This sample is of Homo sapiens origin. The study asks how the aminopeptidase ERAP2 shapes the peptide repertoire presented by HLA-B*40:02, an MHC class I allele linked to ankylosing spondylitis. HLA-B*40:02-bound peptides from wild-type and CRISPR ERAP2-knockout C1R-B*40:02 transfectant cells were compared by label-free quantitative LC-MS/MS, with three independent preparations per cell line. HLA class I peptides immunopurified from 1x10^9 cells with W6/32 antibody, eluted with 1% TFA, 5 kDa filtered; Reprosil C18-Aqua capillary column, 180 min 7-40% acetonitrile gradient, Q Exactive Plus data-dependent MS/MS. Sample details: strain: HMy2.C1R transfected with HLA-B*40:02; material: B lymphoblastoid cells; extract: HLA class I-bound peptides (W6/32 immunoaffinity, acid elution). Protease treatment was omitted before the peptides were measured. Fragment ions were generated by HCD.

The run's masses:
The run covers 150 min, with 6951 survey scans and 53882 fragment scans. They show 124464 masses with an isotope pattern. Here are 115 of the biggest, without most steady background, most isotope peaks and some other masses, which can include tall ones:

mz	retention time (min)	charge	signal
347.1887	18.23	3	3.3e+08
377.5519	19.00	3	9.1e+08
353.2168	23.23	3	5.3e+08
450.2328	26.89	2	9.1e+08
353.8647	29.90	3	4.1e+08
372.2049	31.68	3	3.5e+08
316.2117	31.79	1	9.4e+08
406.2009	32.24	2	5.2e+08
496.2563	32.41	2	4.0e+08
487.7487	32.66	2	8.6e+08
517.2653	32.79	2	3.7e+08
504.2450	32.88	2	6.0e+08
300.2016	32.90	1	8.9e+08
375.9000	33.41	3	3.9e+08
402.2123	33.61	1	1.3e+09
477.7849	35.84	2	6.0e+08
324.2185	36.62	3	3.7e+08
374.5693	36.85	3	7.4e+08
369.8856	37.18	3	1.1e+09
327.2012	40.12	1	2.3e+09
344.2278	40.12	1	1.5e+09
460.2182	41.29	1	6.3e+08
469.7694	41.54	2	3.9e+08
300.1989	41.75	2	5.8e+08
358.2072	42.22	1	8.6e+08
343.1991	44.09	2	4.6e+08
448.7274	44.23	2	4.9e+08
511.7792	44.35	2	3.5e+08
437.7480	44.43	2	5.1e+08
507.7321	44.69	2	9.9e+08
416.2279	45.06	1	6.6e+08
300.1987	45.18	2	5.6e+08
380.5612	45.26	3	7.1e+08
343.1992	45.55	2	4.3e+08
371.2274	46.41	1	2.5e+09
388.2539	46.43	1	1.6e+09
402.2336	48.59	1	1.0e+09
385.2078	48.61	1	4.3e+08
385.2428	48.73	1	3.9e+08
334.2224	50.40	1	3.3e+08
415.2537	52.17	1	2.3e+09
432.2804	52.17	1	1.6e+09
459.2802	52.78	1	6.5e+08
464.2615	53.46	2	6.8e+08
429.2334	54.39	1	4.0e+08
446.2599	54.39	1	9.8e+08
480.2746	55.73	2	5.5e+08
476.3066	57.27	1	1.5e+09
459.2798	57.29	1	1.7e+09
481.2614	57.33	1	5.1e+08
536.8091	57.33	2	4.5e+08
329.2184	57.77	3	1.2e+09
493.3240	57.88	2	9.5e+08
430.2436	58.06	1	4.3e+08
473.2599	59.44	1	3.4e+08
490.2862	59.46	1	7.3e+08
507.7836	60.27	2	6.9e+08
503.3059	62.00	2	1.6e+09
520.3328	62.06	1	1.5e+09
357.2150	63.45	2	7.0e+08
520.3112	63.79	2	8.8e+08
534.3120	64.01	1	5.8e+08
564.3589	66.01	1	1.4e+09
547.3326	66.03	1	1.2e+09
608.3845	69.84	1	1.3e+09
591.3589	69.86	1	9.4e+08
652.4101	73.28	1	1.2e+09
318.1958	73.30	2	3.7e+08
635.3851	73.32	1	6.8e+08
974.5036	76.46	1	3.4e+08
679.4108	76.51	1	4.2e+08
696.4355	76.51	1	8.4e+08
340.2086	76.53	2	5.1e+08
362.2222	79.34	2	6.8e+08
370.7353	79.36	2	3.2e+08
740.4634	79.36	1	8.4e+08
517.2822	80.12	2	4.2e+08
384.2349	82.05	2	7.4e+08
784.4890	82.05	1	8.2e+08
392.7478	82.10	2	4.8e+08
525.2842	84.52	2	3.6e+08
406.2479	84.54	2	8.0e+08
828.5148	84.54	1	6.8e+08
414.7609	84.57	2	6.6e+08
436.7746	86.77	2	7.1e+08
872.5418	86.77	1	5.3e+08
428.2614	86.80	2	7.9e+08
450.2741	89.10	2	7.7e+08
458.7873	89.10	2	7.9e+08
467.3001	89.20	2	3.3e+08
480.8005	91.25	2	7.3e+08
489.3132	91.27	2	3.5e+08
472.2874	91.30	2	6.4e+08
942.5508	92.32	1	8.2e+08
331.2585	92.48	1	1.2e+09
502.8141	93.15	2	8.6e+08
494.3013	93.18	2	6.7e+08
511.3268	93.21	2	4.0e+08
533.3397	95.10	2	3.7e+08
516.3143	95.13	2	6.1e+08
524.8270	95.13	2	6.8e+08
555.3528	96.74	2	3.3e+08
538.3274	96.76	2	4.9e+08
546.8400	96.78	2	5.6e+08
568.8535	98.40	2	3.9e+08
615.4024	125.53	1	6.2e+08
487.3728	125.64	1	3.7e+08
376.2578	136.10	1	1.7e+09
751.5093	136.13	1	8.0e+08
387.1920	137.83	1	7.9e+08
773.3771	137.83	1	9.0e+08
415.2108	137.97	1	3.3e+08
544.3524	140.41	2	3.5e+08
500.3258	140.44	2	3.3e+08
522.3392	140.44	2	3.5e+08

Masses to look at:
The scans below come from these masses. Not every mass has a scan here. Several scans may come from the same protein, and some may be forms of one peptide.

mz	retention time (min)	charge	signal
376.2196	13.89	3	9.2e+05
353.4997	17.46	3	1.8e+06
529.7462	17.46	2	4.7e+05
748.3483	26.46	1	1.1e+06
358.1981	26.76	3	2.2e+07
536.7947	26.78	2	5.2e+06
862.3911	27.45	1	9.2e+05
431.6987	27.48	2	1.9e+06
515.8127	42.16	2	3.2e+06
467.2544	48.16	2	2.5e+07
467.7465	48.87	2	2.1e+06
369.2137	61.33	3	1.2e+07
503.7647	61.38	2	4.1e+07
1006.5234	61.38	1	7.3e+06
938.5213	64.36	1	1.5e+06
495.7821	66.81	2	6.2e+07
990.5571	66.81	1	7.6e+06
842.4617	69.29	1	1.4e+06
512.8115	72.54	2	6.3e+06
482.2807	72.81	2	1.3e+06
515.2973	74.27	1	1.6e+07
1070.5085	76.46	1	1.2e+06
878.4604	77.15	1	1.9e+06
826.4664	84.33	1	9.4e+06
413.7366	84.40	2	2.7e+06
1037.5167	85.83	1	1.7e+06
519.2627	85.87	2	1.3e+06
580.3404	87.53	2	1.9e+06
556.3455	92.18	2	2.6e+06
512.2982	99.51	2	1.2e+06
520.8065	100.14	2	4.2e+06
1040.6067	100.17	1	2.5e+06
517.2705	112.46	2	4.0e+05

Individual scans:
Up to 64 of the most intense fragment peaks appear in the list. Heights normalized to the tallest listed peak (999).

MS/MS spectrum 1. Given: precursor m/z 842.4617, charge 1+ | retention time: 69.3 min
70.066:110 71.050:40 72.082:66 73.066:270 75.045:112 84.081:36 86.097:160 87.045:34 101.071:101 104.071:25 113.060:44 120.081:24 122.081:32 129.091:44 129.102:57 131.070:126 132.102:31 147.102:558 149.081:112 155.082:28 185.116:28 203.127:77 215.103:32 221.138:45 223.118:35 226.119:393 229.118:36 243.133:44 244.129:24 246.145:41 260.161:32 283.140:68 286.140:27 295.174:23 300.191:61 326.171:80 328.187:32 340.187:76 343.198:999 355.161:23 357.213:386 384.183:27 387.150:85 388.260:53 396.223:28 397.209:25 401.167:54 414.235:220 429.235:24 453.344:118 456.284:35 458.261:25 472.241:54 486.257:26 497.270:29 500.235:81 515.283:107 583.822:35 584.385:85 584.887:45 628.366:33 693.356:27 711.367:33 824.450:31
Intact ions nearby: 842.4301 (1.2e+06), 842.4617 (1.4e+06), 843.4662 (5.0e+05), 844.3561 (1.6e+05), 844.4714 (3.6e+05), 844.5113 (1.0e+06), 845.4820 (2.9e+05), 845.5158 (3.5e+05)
ID: VDLTGPQL
How sure: 0.99
Protein: Proteasome subunit beta type-10 (PSMB10, P40306)
Identified fragments: {"70.066": "imm(P)", "72.082": "imm(V)", "86.097": "imm(L/I)", "101.071": "imm(Q)", "132.102": "y1+", "215.103": "b2+", "260.161": "y2+", "283.140": "internal GPQ", "300.191": "a3+", "328.187": "b3+", "357.213": "y3+", "396.223": "y4-H2O+", "397.209": "y4-NH3+", "414.235": "y4+", "429.235": "b4+", "458.261": "a5+", "486.257": "b5+", "497.270": "y5-H2O+", "515.283": "y5+", "628.366": "y6+", "693.356": "b7-H2O+", "711.367": "b7+", "824.450": "p-H2O+"}

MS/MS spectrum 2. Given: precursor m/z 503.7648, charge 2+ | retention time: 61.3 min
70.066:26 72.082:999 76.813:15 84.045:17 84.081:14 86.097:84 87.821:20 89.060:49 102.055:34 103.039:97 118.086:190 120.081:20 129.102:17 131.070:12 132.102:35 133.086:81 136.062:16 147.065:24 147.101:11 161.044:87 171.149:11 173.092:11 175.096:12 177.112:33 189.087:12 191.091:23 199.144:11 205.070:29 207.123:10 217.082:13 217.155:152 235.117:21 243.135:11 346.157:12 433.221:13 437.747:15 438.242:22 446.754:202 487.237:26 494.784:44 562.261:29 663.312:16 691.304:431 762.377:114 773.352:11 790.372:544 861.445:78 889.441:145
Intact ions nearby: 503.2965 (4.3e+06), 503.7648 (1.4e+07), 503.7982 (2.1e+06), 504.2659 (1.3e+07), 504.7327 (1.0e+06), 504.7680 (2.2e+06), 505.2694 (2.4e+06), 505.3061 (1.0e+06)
ID: REFEEVVV
How sure: 0.99
Protein: Telomeric repeat-binding factor 2-interacting protein 1 (TERF2IP, Q9NYB0)
Identified fragments: {"72.082": "imm(V)", "84.045": "imm(E-H2O)", "102.055": "imm(E)", "118.086": "y1+", "120.081": "imm(F)", "199.144": "y2-H2O+", "217.155": "y2+", "346.157": "b5++", "433.221": "b3+", "562.261": "b4+", "663.312": "a5+", "691.304": "b5+", "762.377": "a6+", "773.352": "b6-NH3+", "790.372": "b6+", "861.445": "a7+", "889.441": "b7+"}

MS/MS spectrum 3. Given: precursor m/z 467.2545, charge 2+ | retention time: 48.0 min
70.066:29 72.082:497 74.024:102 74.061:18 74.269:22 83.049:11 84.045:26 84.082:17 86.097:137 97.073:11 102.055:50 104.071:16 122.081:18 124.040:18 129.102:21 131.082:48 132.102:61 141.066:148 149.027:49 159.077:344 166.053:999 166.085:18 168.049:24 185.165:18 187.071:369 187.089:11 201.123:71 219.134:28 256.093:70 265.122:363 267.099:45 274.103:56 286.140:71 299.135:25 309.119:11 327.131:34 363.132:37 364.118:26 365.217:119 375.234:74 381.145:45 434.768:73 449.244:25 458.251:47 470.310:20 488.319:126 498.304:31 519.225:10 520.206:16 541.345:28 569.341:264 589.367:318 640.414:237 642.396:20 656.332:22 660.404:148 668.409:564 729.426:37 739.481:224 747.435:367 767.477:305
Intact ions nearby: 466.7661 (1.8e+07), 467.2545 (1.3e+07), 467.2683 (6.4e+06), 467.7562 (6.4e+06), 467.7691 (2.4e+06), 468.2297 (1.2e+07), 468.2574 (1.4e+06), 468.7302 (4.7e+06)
ID: GESATLRSL
How sure: 0.99
Protein: Zinc finger HIT domain-containing protein 3 (ZNHIT3, Q15649)
Identified fragments: {"74.061": "imm(T)", "84.045": "imm(E-H2O)", "86.097": "imm(L/I)", "102.055": "imm(E)", "132.102": "y1+", "159.077": "a2+", "187.071": "b2+", "201.123": "y2-H2O+", "219.134": "y2+", "256.093": "b3-H2O+", "274.103": "b3+", "327.131": "b4-H2O+", "365.217": "y7-H2O++", "375.234": "y3+", "458.251": "p-H2O++", "470.310": "y4-H2O+", "488.319": "y4+", "589.367": "y5+", "642.396": "y6-H2O+", "660.404": "y6+", "729.426": "y7-H2O+", "747.435": "y7+"}
Further peaks fit a co-eluting peptide: REVIAVVM(+15.99), charge 2, m/z 466.77; its peaks: y1+ 166.053, y2+ 265.122, b4+ 498.304, b5+ 569.341, b6+ 668.409, b7+ 767.477

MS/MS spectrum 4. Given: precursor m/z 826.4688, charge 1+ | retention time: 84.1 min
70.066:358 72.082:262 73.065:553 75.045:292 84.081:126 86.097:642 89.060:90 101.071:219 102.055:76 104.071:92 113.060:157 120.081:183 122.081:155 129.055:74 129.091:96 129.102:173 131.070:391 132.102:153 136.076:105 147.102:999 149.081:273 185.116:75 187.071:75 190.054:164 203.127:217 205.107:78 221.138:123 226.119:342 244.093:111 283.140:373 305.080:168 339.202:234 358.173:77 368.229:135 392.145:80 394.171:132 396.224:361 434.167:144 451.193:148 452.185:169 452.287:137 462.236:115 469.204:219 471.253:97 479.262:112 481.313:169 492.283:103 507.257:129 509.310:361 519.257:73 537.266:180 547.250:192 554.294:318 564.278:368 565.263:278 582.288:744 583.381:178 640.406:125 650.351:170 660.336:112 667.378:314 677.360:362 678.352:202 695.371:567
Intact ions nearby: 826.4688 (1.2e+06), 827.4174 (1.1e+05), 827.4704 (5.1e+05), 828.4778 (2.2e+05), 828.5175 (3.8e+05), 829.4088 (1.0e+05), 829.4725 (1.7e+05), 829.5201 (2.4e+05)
ID: GEGPQLLL
How sure: 0.99
Protein: Large proline-rich protein BAG6 (BAG6, P46379)
Identified fragments: {"70.066": "imm(P)", "86.097": "imm(L/I)", "101.071": "imm(Q)", "102.055": "imm(E)", "132.102": "y1+", "187.071": "b2+", "244.093": "b3+", "283.140": "internal GPQ", "339.202": "internal PQL", "396.224": "internal GPQL", "451.193": "b5-H2O+", "452.287": "internal PQLL", "469.204": "b5+", "554.294": "a6+", "564.278": "b6-H2O+", "565.263": "b6-NH3+", "582.288": "b6+", "583.381": "y5+", "640.406": "y6+", "667.378": "a7+", "677.360": "b7-H2O+", "678.352": "b7-NH3+", "695.371": "b7+"}

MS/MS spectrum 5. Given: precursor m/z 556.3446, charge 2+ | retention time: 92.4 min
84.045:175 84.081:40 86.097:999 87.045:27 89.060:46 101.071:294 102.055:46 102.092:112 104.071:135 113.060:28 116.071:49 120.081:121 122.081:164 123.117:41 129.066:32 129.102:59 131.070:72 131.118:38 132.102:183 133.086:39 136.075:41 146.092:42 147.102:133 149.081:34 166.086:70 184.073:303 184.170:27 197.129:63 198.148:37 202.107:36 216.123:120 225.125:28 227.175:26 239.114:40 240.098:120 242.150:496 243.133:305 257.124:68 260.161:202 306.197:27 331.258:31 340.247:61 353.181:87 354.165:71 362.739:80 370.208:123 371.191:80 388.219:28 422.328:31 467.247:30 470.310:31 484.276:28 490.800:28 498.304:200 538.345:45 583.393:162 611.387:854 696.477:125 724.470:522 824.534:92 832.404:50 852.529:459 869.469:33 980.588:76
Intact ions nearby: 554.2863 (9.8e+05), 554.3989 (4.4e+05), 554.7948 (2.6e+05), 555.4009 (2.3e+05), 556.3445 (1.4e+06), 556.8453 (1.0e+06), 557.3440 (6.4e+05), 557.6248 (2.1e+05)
ID: RDLLILQQL
How sure: 0.90
Not ruled out: LLDRIIQQI - 0.05
Another sequence also explains some of the peaks.
Protein: Nuclear pore complex protein Nup160 (NUP160, Q12769)
Identified fragments (first sequence): {"84.045": "imm(Q-NH3)", "86.097": "imm(L/I)", "101.071": "imm(Q)", "132.102": "y1+", "227.175": "internal LL", "242.150": "y2-H2O+", "243.133": "y2-NH3+", "257.124": "internal QQ", "260.161": "y2+", "306.197": "b5++", "362.739": "b6++", "370.208": "y3-H2O+", "371.191": "y3-NH3+", "388.219": "y3+", "470.310": "a4+", "484.276": "y4-NH3+", "490.800": "b8++", "498.304": "b4+", "583.393": "a5+", "611.387": "b5+", "696.477": "a6+", "724.470": "b6+", "824.534": "a7+", "852.529": "b7+", "980.588": "b8+"}

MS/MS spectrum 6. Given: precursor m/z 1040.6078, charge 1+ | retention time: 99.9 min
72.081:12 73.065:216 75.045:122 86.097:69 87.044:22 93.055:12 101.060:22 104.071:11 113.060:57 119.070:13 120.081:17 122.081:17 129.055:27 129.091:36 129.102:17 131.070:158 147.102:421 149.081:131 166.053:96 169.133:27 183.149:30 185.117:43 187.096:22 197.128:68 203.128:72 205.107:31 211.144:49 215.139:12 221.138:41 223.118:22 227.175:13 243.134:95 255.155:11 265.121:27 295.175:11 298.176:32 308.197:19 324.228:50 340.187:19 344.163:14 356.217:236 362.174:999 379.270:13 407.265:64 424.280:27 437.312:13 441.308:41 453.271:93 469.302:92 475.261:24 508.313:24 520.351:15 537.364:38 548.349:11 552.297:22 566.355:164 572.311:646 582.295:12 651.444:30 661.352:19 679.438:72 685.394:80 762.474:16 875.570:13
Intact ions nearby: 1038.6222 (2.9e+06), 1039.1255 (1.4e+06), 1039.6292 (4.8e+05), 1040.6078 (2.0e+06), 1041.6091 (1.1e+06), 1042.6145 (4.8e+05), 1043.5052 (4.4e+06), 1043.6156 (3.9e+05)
ID: IEILPLPVM(+15.99)
How sure: 0.99
Protein: Protein OS-9 (OS9, Q13438)
Identified fragments: {"72.081": "imm(V)", "86.097": "imm(L/I)", "166.053": "y1+", "169.133": "internal PV-CO", "183.149": "internal LP-CO", "197.128": "internal PV", "211.144": "internal LP", "215.139": "a2+", "227.175": "internal IL", "243.134": "b2+", "265.121": "y2+", "298.176": "y3-CH4SO+", "308.197": "internal PLP", "324.228": "internal ILP", "344.163": "y3-H2O+", "356.217": "b3+", "362.174": "y3+", "407.265": "internal PLPV", "437.312": "internal ILPL", "441.308": "a4+", "453.271": "internal EILP", "469.302": "b4+", "475.261": "y4+", "508.313": "y5-CH4SO+", "548.349": "b5-H2O+", "566.355": "b5+", "572.311": "y5+", "651.444": "a6+", "679.438": "b6+", "685.394": "y6+"}

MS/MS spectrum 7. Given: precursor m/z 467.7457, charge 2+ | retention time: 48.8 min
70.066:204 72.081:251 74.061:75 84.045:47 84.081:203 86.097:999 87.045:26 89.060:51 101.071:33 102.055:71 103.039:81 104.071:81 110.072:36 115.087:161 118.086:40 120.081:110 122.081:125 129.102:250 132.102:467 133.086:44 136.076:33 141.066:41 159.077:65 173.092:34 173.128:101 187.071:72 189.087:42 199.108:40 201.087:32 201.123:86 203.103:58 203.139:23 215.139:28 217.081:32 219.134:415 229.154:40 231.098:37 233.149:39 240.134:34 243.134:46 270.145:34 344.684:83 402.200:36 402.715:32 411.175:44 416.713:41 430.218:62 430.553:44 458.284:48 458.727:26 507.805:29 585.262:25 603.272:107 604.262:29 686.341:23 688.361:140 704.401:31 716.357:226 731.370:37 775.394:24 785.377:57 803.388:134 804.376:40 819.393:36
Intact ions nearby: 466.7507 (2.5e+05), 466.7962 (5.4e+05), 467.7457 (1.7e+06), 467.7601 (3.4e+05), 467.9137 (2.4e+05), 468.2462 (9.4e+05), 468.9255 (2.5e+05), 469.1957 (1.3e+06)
ID: TERESISL
How sure: 0.98
Protein: Retroelement silencing factor 1 (RESF1, Q9HCM1)
Identified fragments: {"74.061": "a1+", "84.045": "imm(E-H2O)", "86.097": "imm(L/I)", "102.055": "imm(E)", "132.102": "y1+", "189.087": "internal ES-CO", "201.123": "y2-H2O+", "203.103": "a2+", "217.081": "internal ES", "219.134": "y2+", "231.098": "b2+", "402.200": "b7++", "585.262": "b5-H2O+", "603.272": "b5+", "688.361": "a6+", "704.401": "y6+", "716.357": "b6+", "775.394": "a7+", "785.377": "b7-H2O+", "803.388": "b7+"}

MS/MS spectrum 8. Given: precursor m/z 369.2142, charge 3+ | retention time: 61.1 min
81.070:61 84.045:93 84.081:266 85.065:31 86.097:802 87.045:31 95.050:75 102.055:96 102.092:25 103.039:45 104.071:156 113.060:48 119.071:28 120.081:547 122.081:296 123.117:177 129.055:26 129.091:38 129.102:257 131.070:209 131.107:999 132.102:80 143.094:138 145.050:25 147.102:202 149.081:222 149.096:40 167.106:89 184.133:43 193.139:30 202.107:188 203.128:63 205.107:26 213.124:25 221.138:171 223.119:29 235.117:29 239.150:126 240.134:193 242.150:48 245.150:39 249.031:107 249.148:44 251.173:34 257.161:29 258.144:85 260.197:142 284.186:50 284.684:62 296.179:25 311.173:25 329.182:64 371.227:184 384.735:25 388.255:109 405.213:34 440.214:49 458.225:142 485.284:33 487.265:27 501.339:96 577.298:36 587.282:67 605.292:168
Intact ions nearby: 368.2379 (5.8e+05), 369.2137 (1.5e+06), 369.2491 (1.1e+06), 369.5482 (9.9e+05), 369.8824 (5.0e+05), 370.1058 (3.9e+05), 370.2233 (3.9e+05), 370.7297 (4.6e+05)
ID: KEAEFLQKL
How sure: 0.99
Protein: Putative PIP5K1A and PSMD4-like protein (PIPSL, A2A3N6) (or a close relative)
Identified fragments: {"84.045": "imm(E-H2O)", "84.081": "imm(K-NH3)", "86.097": "imm(L/I)", "102.055": "imm(E)", "120.081": "imm(F)", "132.102": "y1+", "240.134": "b2-H2O+", "251.173": "y4++", "258.144": "b2+", "260.197": "y2+", "311.173": "b3-H2O+", "329.182": "b3+", "371.227": "y3-NH3+", "388.255": "y3+", "440.214": "b4-H2O+", "458.225": "b4+", "501.339": "y4+", "577.298": "a5+", "587.282": "b5-H2O+", "605.292": "b5+"}

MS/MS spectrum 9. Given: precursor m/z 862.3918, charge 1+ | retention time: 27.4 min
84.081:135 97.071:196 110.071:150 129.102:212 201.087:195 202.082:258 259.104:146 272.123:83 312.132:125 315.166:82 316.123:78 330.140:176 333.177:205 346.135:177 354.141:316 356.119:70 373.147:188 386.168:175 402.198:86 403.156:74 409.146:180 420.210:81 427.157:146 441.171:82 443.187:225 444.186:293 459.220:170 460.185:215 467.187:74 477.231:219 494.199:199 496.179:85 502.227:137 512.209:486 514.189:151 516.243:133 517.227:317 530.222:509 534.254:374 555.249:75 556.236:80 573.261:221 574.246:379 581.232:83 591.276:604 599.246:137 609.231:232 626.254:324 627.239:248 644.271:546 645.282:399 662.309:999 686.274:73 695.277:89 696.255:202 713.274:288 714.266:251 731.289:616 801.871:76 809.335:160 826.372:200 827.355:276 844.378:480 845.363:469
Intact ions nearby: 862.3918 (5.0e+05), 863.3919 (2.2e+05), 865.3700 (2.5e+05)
ID: AEAGGGSNSL
How sure: 0.99
Protein: FERM domain-containing protein 4A (FRMD4A, Q9P2Q2)
Identified fragments: {"201.087": "b2+", "202.082": "internal SN", "259.104": "internal GSN", "272.123": "b3+", "315.166": "y3-H2O+", "316.123": "internal GGSN", "333.177": "y3+", "346.135": "internal GSNS", "386.168": "b5+", "402.198": "y4-H2O+", "420.210": "y4+", "443.187": "b6+", "459.220": "y5-H2O+", "477.231": "y5+", "502.227": "a7+", "512.209": "b7-H2O+", "516.243": "y6-H2O+", "517.227": "y6-NH3+", "530.222": "b7+", "534.254": "y6+", "573.261": "y7-H2O+", "574.246": "y7-NH3+", "591.276": "y7+", "626.254": "b8-H2O+", "627.239": "b8-NH3+", "644.271": "b8+", "645.282": "y8-NH3+", "662.309": "y8+", "713.274": "b9-H2O+", "714.266": "b9-NH3+", "731.289": "b9+", "844.378": "p-H2O+", "845.363": "p-NH3+"}

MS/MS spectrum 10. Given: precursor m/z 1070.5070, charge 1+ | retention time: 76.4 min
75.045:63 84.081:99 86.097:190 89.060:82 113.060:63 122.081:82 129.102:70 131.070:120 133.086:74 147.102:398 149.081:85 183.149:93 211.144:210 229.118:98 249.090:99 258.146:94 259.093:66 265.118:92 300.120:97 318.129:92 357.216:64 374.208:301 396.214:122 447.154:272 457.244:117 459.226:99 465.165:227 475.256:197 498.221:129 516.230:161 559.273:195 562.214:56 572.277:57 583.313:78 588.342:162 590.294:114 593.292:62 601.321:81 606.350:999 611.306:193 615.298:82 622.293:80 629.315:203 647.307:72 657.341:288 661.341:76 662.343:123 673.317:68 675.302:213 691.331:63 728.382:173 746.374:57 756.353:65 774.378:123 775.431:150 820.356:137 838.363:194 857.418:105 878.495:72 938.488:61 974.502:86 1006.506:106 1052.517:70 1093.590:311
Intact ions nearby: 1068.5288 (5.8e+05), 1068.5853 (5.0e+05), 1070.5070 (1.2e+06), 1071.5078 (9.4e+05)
ID: SETM(+15.99)PLYTL
How sure: 0.99
Protein: RNA polymerase II subunit A C-terminal domain phosphatase (CTDP1, Q9Y5B0)
Identified fragments: {"86.097": "imm(L/I)", "318.129": "b3+", "374.208": "internal PLY", "396.214": "y3+", "447.154": "b4-H2O+", "459.226": "internal TM(+15.99)PL", "465.165": "b4+", "475.256": "internal PLYT", "498.221": "b5-CH4SO+", "562.214": "b5+", "588.342": "y5-H2O+", "606.350": "y5+", "611.306": "b6-CH4SO+", "647.307": "a6+", "675.302": "b6+", "820.356": "b7-H2O+", "838.363": "b7+", "1006.506": "p-CH4SO+"}

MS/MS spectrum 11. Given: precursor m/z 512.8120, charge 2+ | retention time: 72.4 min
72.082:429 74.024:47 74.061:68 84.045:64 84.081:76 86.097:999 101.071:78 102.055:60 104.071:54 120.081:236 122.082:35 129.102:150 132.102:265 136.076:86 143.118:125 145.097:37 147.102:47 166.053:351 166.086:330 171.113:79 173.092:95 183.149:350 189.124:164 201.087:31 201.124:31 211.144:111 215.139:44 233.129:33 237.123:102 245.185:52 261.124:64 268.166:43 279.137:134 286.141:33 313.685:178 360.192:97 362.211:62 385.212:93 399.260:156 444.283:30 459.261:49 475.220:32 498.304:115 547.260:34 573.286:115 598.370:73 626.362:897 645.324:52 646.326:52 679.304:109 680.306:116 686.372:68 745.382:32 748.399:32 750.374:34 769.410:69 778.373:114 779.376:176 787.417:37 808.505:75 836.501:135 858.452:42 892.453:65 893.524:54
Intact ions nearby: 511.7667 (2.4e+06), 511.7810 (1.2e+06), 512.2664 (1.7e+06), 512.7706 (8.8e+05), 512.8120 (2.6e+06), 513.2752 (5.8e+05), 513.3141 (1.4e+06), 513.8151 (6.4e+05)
ID: REVLQPIGL
How sure: 0.95
Protein: Sterile alpha motif domain-containing protein 9 (SAMD9, Q5K651)
Identified fragments: {"72.082": "imm(V)", "84.045": "imm(E-H2O)", "86.097": "imm(L/I)", "101.071": "imm(Q)", "102.055": "imm(E)", "132.102": "y1+", "171.113": "y2-H2O+", "183.149": "internal PI-CO", "189.124": "y2+", "211.144": "internal PI", "268.166": "internal PIG", "313.685": "b5++", "362.211": "b6++", "399.260": "y4+", "498.304": "b4+", "598.370": "a5+", "626.362": "b5+", "808.505": "a7+", "836.501": "b7+", "893.524": "b8+"}

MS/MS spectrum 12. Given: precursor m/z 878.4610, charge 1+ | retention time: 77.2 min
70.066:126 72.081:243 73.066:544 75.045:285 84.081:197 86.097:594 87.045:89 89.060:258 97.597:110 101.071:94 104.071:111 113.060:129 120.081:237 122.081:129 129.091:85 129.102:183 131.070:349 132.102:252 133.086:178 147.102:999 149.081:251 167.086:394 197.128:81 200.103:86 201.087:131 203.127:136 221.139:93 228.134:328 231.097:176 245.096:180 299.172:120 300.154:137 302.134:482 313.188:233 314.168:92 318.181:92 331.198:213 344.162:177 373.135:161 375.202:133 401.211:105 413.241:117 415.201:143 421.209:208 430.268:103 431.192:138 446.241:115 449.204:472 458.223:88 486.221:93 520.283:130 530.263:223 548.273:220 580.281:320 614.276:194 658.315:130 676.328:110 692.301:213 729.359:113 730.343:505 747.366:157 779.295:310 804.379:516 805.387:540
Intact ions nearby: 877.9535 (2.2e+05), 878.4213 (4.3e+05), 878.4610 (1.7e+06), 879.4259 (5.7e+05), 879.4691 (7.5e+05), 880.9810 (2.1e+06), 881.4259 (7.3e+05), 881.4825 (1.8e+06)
ID: TEAFVQAL
How sure: 0.98
Protein: Importin-9 (IPO9, Q96P70)
Identified fragments: {"72.081": "imm(V)", "86.097": "imm(L/I)", "101.071": "imm(Q)", "120.081": "imm(F)", "132.102": "y1+", "231.097": "b2+", "299.172": "internal VQA", "302.134": "b3+", "313.188": "y3-H2O+", "318.181": "internal AFV", "331.198": "y3+", "375.202": "internal FVQ", "413.241": "y4-NH3+", "421.209": "a4+", "430.268": "y4+", "431.192": "b4-H2O+", "446.241": "internal AFVQ", "449.204": "b4+", "530.263": "b5-H2O+", "548.273": "b5+", "658.315": "b6-H2O+", "676.328": "b6+", "729.359": "b7-H2O+", "730.343": "b7-NH3+", "747.366": "b7+"}

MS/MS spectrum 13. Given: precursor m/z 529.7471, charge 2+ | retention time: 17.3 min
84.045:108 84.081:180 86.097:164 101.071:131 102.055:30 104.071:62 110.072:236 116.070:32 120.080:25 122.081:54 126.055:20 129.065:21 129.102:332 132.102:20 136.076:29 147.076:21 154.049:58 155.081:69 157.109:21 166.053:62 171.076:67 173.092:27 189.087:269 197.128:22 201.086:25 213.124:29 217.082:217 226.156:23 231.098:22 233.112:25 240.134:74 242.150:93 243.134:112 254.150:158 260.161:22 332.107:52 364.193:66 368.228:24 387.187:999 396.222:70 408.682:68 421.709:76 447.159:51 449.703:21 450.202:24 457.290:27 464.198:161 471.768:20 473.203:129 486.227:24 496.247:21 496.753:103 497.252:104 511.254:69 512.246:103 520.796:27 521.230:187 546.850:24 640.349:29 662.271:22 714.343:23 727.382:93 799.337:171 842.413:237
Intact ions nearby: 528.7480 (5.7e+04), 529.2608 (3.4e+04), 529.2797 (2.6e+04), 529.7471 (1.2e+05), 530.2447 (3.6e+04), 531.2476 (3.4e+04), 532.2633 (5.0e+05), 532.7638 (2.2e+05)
ID: SEDSSRHQL
How sure: 0.99
Protein: Protein Mis18-alpha (MIS18A, Q9NYP9)
Identified fragments: {"84.045": "imm(E-H2O)", "86.097": "imm(L/I)", "101.071": "imm(Q)", "102.055": "imm(E)", "110.072": "imm(H)", "132.102": "y1+", "189.087": "a2+", "217.082": "b2+", "242.150": "y2-H2O+", "243.134": "y2-NH3+", "260.161": "y2+", "332.107": "b3+", "364.193": "y6++", "421.709": "y7++", "464.198": "b8++", "486.227": "y8++", "521.230": "p-NH3++", "640.349": "y5+", "662.271": "b6+", "727.382": "y6+", "799.337": "b7+", "842.413": "y7+"}

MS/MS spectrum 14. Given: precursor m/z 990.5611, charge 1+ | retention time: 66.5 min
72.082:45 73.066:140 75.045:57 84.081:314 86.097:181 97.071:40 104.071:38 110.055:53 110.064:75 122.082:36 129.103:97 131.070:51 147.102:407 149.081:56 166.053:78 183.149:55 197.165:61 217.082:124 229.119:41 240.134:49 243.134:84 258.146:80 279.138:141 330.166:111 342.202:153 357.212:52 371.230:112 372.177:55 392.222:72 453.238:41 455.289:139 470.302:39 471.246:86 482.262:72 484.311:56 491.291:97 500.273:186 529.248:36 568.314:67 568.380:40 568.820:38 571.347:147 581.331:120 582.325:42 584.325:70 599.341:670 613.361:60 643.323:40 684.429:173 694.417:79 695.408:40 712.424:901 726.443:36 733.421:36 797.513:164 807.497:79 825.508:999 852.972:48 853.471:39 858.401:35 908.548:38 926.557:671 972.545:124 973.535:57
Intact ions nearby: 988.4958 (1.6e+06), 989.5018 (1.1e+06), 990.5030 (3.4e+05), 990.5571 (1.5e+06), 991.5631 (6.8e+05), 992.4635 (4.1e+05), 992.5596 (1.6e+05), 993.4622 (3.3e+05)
ID: KELEVLLM(+15.99)
How sure: 0.90
Protein: Large ribosomal subunit protein eL32 (RPL32, P62910)
Identified fragments: {"72.082": "imm(V)", "84.081": "imm(K-NH3)", "86.097": "imm(L/I)", "166.053": "y1+", "229.119": "internal EV", "243.134": "internal EL", "258.146": "b2+", "279.138": "y2+", "342.202": "internal LEV", "371.230": "b3+", "372.177": "internal ELE", "392.222": "y3+", "455.289": "internal LEVL", "471.246": "internal ELEV", "482.262": "b4-H2O+", "491.291": "y4+", "500.273": "b4+", "571.347": "a5+", "581.331": "b5-H2O+", "599.341": "b5+", "684.429": "a6+", "694.417": "b6-H2O+", "712.424": "b6+", "733.421": "y6+", "797.513": "a7+", "807.497": "b7-H2O+", "825.508": "b7+", "926.557": "p-CH4SO+", "972.545": "p-H2O+", "973.535": "p-NH3+"}

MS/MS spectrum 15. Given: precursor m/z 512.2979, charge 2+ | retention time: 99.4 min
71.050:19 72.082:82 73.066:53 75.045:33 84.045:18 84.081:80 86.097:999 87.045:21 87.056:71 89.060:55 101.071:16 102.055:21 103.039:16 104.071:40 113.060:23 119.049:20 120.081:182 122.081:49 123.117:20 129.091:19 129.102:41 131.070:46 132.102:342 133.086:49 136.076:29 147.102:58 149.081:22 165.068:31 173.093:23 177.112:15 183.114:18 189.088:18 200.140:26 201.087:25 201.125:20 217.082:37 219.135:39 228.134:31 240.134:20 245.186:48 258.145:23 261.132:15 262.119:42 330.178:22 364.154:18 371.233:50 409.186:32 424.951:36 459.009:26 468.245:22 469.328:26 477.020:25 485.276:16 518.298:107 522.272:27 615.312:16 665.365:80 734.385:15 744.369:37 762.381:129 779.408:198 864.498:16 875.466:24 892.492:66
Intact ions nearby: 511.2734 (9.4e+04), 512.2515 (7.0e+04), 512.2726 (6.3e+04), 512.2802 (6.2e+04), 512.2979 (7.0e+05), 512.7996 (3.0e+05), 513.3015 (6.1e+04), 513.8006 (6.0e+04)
ID: KEIFFNIL
How sure: 0.99
Protein: Protein OS-9 (OS9, Q13438)
Identified fragments: {"84.045": "imm(E-H2O)", "84.081": "imm(K-NH3)", "86.097": "imm(L/I)", "87.056": "imm(N)", "102.055": "imm(E)", "120.081": "imm(F)", "132.102": "y1+", "200.140": "internal NI-CO", "228.134": "internal NI", "240.134": "b2-H2O+", "245.186": "y2+", "258.145": "b2+", "262.119": "internal FN", "371.233": "b3+", "409.186": "internal FFN", "518.298": "b4+", "522.272": "internal IFFN", "665.365": "b5+", "762.381": "b6-NH3+", "779.408": "b6+", "864.498": "a7+", "875.466": "b7-NH3+", "892.492": "b7+"}

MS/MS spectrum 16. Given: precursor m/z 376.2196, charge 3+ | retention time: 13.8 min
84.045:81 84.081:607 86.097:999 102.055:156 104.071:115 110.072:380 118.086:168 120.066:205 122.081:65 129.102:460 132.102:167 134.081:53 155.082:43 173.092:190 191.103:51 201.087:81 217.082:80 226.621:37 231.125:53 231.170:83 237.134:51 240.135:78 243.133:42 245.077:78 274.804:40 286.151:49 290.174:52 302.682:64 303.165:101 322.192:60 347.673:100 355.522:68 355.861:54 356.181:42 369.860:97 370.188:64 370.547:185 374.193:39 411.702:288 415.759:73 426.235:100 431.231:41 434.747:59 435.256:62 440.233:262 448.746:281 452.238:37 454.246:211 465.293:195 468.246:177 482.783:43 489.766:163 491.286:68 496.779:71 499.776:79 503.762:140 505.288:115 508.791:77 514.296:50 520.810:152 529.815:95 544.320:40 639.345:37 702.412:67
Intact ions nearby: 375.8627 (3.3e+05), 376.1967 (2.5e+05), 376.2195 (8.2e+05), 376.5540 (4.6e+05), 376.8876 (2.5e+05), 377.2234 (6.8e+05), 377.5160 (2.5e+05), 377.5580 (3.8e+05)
ID: KEKHHVHLV
How sure: 0.99
Protein: UPF0500 protein C1orf216 (C1orf216, Q8TAB5)
Identified fragments: {"84.045": "imm(E-H2O)", "84.081": "imm(K-NH3)", "86.097": "imm(L/I)", "102.055": "imm(E)", "110.072": "imm(H)", "118.086": "y1+", "231.170": "y2+", "240.135": "b2-H2O+", "302.682": "y5++", "370.547": "p-NH3+++", "374.193": "internal HHV", "435.256": "y7++", "440.233": "b7-NH3++", "448.746": "b7++", "496.779": "b8-NH3++", "499.776": "y8++", "505.288": "b8++"}

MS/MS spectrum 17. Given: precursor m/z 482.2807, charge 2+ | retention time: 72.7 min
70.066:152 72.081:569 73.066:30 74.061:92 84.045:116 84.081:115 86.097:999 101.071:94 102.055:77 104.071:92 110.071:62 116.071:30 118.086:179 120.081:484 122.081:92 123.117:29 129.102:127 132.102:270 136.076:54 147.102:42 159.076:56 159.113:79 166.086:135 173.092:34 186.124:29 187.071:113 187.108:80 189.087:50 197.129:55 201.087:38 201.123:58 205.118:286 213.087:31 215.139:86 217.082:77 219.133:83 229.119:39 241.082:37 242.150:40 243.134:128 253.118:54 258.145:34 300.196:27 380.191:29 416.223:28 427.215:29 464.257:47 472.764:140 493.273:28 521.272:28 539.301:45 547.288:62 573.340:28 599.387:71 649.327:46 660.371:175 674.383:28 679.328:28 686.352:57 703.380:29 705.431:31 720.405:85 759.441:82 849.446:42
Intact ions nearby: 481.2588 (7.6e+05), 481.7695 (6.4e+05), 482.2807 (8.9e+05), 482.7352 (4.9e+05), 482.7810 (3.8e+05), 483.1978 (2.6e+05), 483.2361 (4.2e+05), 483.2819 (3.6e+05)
ID: KEAFAIVSV
How sure: 0.99
Protein: Inositol 1,4,5-trisphosphate-gated calcium channel ITPR2 (ITPR2, Q14571) (or a close relative)
Identified fragments: {"72.081": "imm(V)", "84.045": "imm(E-H2O)", "84.081": "imm(K-NH3)", "86.097": "imm(L/I)", "102.055": "imm(E)", "118.086": "y1+", "120.081": "imm(F)", "173.092": "internal EA-CO", "187.108": "y2-H2O+", "201.087": "internal EA", "205.118": "y2+", "258.145": "b2+", "547.288": "b5+", "660.371": "b6+", "759.441": "b7+"}

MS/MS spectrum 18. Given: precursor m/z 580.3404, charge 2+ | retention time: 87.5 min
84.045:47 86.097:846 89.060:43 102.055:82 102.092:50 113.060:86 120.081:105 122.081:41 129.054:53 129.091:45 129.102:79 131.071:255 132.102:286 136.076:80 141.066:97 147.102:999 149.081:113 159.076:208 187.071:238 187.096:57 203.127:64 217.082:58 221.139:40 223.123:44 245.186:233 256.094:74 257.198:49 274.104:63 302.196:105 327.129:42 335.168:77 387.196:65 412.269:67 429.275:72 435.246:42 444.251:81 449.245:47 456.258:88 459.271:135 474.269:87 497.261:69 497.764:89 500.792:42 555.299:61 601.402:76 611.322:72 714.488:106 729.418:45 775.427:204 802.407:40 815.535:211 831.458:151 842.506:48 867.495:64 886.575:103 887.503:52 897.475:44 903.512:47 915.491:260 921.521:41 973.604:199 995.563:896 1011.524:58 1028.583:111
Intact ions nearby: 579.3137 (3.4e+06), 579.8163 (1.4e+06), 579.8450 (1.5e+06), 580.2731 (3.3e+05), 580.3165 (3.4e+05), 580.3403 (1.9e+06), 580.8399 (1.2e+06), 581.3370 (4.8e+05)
Relative to scan 3, this peptide measures about 226.17 Da heavier. Recurring here: scan 3's b2+, b3+ and y1+. Shifted by that mass: that scan's y3+ to 601.402 (y5+ here), y4+ to 714.488 (y6+ here), y5+ to 815.535 (y7+ here), y6+ to 886.575 (y8+ here), y7+ to 973.604 (y9+ here).
ID: GESATLRSLLL
How sure: 0.99
Protein: Zinc finger HIT domain-containing protein 3 (ZNHIT3, Q15649)
Identified fragments: {"84.045": "imm(E-H2O)", "86.097": "imm(L/I)", "102.055": "imm(E)", "132.102": "y1+", "159.076": "a2+", "187.071": "b2+", "245.186": "y2+", "256.094": "b3-H2O+", "274.104": "b3+", "327.129": "b4-H2O+", "449.245": "b9-H2O++", "601.402": "y5+", "714.488": "y6+", "802.407": "b8+", "815.535": "y7+", "886.575": "y8+", "897.475": "b9-H2O+", "915.491": "b9+", "973.604": "y9+", "1028.583": "b10+"}

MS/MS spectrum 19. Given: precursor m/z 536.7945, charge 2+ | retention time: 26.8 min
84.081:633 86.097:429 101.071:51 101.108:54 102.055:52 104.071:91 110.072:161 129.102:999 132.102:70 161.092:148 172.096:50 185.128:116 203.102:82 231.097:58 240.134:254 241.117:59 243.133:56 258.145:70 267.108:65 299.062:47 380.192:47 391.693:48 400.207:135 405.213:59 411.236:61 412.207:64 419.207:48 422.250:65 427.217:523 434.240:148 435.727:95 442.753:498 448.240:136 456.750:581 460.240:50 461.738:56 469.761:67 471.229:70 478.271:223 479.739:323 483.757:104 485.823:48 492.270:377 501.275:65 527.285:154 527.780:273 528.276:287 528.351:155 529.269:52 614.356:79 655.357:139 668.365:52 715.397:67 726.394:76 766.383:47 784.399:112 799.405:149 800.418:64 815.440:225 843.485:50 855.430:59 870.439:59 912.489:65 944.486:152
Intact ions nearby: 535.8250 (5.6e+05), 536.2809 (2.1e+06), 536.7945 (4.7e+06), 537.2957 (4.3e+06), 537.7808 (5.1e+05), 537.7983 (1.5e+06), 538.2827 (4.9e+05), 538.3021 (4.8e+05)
ID: KEFKEHIAA
How sure: 0.99
Protein: Large proline-rich protein BAG6 (BAG6, P46379)
Identified fragments: {"84.081": "imm(K-NH3)", "86.097": "imm(L/I)", "101.108": "a1+", "102.055": "imm(E)", "110.072": "imm(H)", "161.092": "y2+", "240.134": "b2-H2O+", "241.117": "b2-NH3+", "258.145": "b2+", "380.192": "internal EHI", "391.693": "b6-NH3++", "400.207": "b6++", "405.213": "b3+", "411.236": "y4+", "448.240": "b7-NH3++", "456.750": "b7++", "483.757": "b8-NH3++", "492.270": "b8++", "527.780": "p-H2O++", "528.276": "p-NH3++", "668.365": "y6+", "799.405": "b6+", "815.440": "y7+", "912.489": "b7+", "944.486": "y8+"}

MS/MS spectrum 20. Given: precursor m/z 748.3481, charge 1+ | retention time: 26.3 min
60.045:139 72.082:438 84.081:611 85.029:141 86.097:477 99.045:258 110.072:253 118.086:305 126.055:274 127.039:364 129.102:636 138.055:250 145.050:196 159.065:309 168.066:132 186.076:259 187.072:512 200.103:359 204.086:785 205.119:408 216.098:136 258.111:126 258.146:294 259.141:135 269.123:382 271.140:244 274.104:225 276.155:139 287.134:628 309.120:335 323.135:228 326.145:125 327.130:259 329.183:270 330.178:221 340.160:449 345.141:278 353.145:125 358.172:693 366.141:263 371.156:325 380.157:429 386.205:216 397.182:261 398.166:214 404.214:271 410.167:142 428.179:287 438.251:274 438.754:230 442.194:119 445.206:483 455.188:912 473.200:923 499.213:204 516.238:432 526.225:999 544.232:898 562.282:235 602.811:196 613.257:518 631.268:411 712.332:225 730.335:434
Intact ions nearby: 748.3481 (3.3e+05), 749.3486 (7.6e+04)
ID: GESAGAASV
How sure: 0.99
Protein: Cholinesterase (BCHE, P06276) (or a close relative)
Identified fragments: {"60.045": "imm(S)", "72.082": "imm(V)", "118.086": "y1+", "187.072": "b2+", "200.103": "internal AGA", "205.119": "y2+", "216.098": "internal SAG", "258.146": "y3-H2O+", "271.140": "internal AGAA", "274.104": "b3+", "276.155": "y3+", "287.134": "internal SAGA", "327.130": "b4-H2O+", "329.183": "y4-H2O+", "345.141": "b4+", "386.205": "y5-H2O+", "404.214": "y5+", "445.206": "a6+", "455.188": "b6-H2O+", "473.200": "b6+", "516.238": "a7+", "526.225": "b7-H2O+", "544.232": "b7+", "562.282": "y7+", "613.257": "b8-H2O+", "631.268": "b8+", "730.335": "p-H2O+"}

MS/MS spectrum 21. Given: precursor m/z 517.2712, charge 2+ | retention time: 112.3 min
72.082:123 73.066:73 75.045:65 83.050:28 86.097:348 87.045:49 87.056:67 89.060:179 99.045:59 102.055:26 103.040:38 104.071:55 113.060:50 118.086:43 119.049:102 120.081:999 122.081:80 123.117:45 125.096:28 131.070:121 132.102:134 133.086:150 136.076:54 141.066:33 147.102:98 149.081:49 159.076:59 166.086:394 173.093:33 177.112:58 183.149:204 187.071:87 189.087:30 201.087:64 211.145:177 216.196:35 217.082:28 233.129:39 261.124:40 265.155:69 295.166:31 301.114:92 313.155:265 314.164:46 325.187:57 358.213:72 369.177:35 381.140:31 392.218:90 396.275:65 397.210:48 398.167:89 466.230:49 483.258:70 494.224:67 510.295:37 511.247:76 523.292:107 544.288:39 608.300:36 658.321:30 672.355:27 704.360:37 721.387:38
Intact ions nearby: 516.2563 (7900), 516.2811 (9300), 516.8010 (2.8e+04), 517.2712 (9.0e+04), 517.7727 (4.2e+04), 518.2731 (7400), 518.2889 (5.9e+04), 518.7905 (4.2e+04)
ID: GENPIPIFF
How sure: 0.99
Protein: E3 ubiquitin-protein ligase UBR1 (UBR1, Q8IWV7)
Identified fragments: {"86.097": "imm(L/I)", "87.056": "imm(N)", "102.055": "imm(E)", "120.081": "imm(F)", "159.076": "a2+", "166.086": "y1+", "183.149": "internal PI-CO", "187.071": "b2+", "211.145": "internal PI", "301.114": "b3+", "313.155": "y2+", "325.187": "internal NPI", "358.213": "internal PIF", "381.140": "b4-NH3+", "398.167": "b4+", "483.258": "a5+", "494.224": "b5-NH3+", "511.247": "b5+", "523.292": "y4+", "608.300": "b6+", "704.360": "b7-NH3+", "721.387": "b7+"}

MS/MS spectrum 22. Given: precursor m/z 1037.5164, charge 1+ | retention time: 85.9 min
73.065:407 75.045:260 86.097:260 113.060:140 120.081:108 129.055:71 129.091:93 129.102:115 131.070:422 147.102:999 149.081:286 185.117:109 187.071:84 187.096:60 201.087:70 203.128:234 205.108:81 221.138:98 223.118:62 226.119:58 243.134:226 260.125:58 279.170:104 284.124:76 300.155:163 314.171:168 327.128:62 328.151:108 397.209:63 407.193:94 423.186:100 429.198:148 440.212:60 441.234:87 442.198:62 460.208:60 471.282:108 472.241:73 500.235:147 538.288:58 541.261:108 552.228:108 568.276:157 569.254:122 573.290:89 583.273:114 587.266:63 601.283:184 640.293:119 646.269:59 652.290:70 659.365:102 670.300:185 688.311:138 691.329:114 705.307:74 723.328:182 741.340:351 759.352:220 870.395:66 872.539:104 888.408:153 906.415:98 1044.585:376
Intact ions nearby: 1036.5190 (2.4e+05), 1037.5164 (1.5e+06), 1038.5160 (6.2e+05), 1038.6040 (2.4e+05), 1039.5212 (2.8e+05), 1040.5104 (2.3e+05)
ID: GELEATSAFL
How sure: 0.99
Protein: Telomeric repeat-binding factor 2-interacting protein 1 (TERF2IP, Q9NYB0)
Identified fragments: {"86.097": "imm(L/I)", "120.081": "imm(F)", "187.071": "b2+", "260.125": "internal ATS", "279.170": "y2+", "300.155": "b3+", "314.171": "internal LEA", "407.193": "internal TSAF", "429.198": "b4+", "472.241": "a5+", "500.235": "b5+", "538.288": "y5+", "573.290": "a6+", "583.273": "b6-H2O+", "601.283": "b6+", "670.300": "b7-H2O+", "688.311": "b7+", "741.340": "b8-H2O+", "759.352": "b8+", "888.408": "b9-H2O+", "906.415": "b9+"}

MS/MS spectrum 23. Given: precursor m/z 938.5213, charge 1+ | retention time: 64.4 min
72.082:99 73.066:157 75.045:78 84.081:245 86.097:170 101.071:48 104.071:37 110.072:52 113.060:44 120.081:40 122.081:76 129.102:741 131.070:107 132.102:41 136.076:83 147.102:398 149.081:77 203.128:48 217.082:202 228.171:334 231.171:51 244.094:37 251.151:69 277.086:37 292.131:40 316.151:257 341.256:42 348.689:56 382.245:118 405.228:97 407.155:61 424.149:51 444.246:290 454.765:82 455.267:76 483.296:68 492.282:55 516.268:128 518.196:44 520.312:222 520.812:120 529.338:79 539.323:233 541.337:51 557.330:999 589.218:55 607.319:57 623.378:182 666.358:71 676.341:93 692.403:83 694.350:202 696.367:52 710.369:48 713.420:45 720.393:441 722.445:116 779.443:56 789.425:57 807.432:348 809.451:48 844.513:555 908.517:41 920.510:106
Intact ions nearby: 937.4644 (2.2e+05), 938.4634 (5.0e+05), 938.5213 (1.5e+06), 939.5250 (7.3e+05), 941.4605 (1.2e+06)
ID: SEVKIYSL
How sure: 0.99
Protein: Lysine-specific demethylase 3A (KDM3A, Q9Y4C1)
Identified fragments: {"72.082": "imm(V)", "84.081": "imm(K-NH3)", "86.097": "imm(L/I)", "132.102": "y1+", "136.076": "imm(Y)", "217.082": "b2+", "316.151": "b3+", "341.256": "internal VKI", "444.246": "b4+", "492.282": "internal KIYS", "529.338": "a5+", "539.323": "b5-H2O+", "557.330": "b5+", "623.378": "y5+", "692.403": "a6+", "720.393": "b6+", "722.445": "y6+", "807.432": "b7+", "920.510": "p-H2O+"}

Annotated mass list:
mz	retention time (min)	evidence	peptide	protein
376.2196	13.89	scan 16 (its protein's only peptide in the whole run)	KEKHHVHLV	C1orf216 (rests on one peptide)
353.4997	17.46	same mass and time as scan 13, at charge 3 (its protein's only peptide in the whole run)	SEDSSRHQL	MIS18A (rests on one peptide)
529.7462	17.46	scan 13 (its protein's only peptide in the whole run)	SEDSSRHQL	MIS18A (rests on one peptide)
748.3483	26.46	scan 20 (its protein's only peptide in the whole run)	GESAGAASV	BCHE (or a close relative) (rests on one peptide)
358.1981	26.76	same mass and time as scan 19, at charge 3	KEFKEHIAA	BAG6
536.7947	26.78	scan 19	KEFKEHIAA	BAG6
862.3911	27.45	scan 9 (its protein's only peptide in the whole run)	AEAGGGSNSL	FRMD4A (rests on one peptide)
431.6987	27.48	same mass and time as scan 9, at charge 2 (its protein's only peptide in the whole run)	AEAGGGSNSL	FRMD4A (rests on one peptide)
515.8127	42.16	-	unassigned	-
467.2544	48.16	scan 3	GESATLRSL	ZNHIT3
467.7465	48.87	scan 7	TERESISL	RESF1
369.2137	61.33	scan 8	KEAEFLQKL	PIPSL (or a close relative)
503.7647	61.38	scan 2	REFEEVVV	TERF2IP
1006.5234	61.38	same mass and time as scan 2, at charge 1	REFEEVVV	TERF2IP
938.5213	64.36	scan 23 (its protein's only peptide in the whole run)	SEVKIYSL	KDM3A (rests on one peptide)
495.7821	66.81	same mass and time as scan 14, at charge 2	KELEVLLM(+15.99)	RPL32
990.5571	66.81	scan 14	KELEVLLM(+15.99)	RPL32
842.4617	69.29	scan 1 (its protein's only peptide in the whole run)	VDLTGPQL	PSMB10 (rests on one peptide)
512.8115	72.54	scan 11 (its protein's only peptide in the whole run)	REVLQPIGL	SAMD9 (rests on one peptide)
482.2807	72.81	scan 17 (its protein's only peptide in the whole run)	KEAFAIVSV	ITPR2 (or a close relative) (rests on one peptide)
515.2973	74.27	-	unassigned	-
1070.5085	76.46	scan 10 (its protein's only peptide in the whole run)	SETM(+15.99)PLYTL	CTDP1 (rests on one peptide)
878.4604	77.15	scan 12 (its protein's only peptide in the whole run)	TEAFVQAL	IPO9 (rests on one peptide)
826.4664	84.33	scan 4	GEGPQLLL	BAG6
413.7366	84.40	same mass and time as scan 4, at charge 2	GEGPQLLL	BAG6
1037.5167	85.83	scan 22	GELEATSAFL	TERF2IP
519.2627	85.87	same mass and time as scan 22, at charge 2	GELEATSAFL	TERF2IP
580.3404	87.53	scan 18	GESATLRSLLL	ZNHIT3
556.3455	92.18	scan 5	RDLLILQQL	NUP160
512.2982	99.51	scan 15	KEIFFNIL	OS9
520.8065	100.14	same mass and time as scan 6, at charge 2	IEILPLPVM(+15.99)	OS9
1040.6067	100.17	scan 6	IEILPLPVM(+15.99)	OS9
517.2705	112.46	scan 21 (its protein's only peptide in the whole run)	GENPIPIFF	UBR1 (rests on one peptide)

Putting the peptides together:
- Scans 2 and 22: 2 peptides of Telomeric repeat-binding factor 2-interacting protein 1 (TERF2IP, Q9NYB0). These scans cover residues 259-266 and 341-350 of its 399 residues.
- Scans 3 and 18: 2 peptides of Zinc finger HIT domain-containing protein 3 (ZNHIT3, Q15649). These scans cover residues 96-106 of its 155 residues.
- Scans 4 and 19: 2 peptides of Large proline-rich protein BAG6 (BAG6, P46379). These scans cover residues 40-48 and 1056-1063 of its 1132 residues.
- Scans 6 and 15: 2 peptides of Protein OS-9 (OS9, Q13438). These scans cover residues 43-51 and 619-626 of its 667 residues.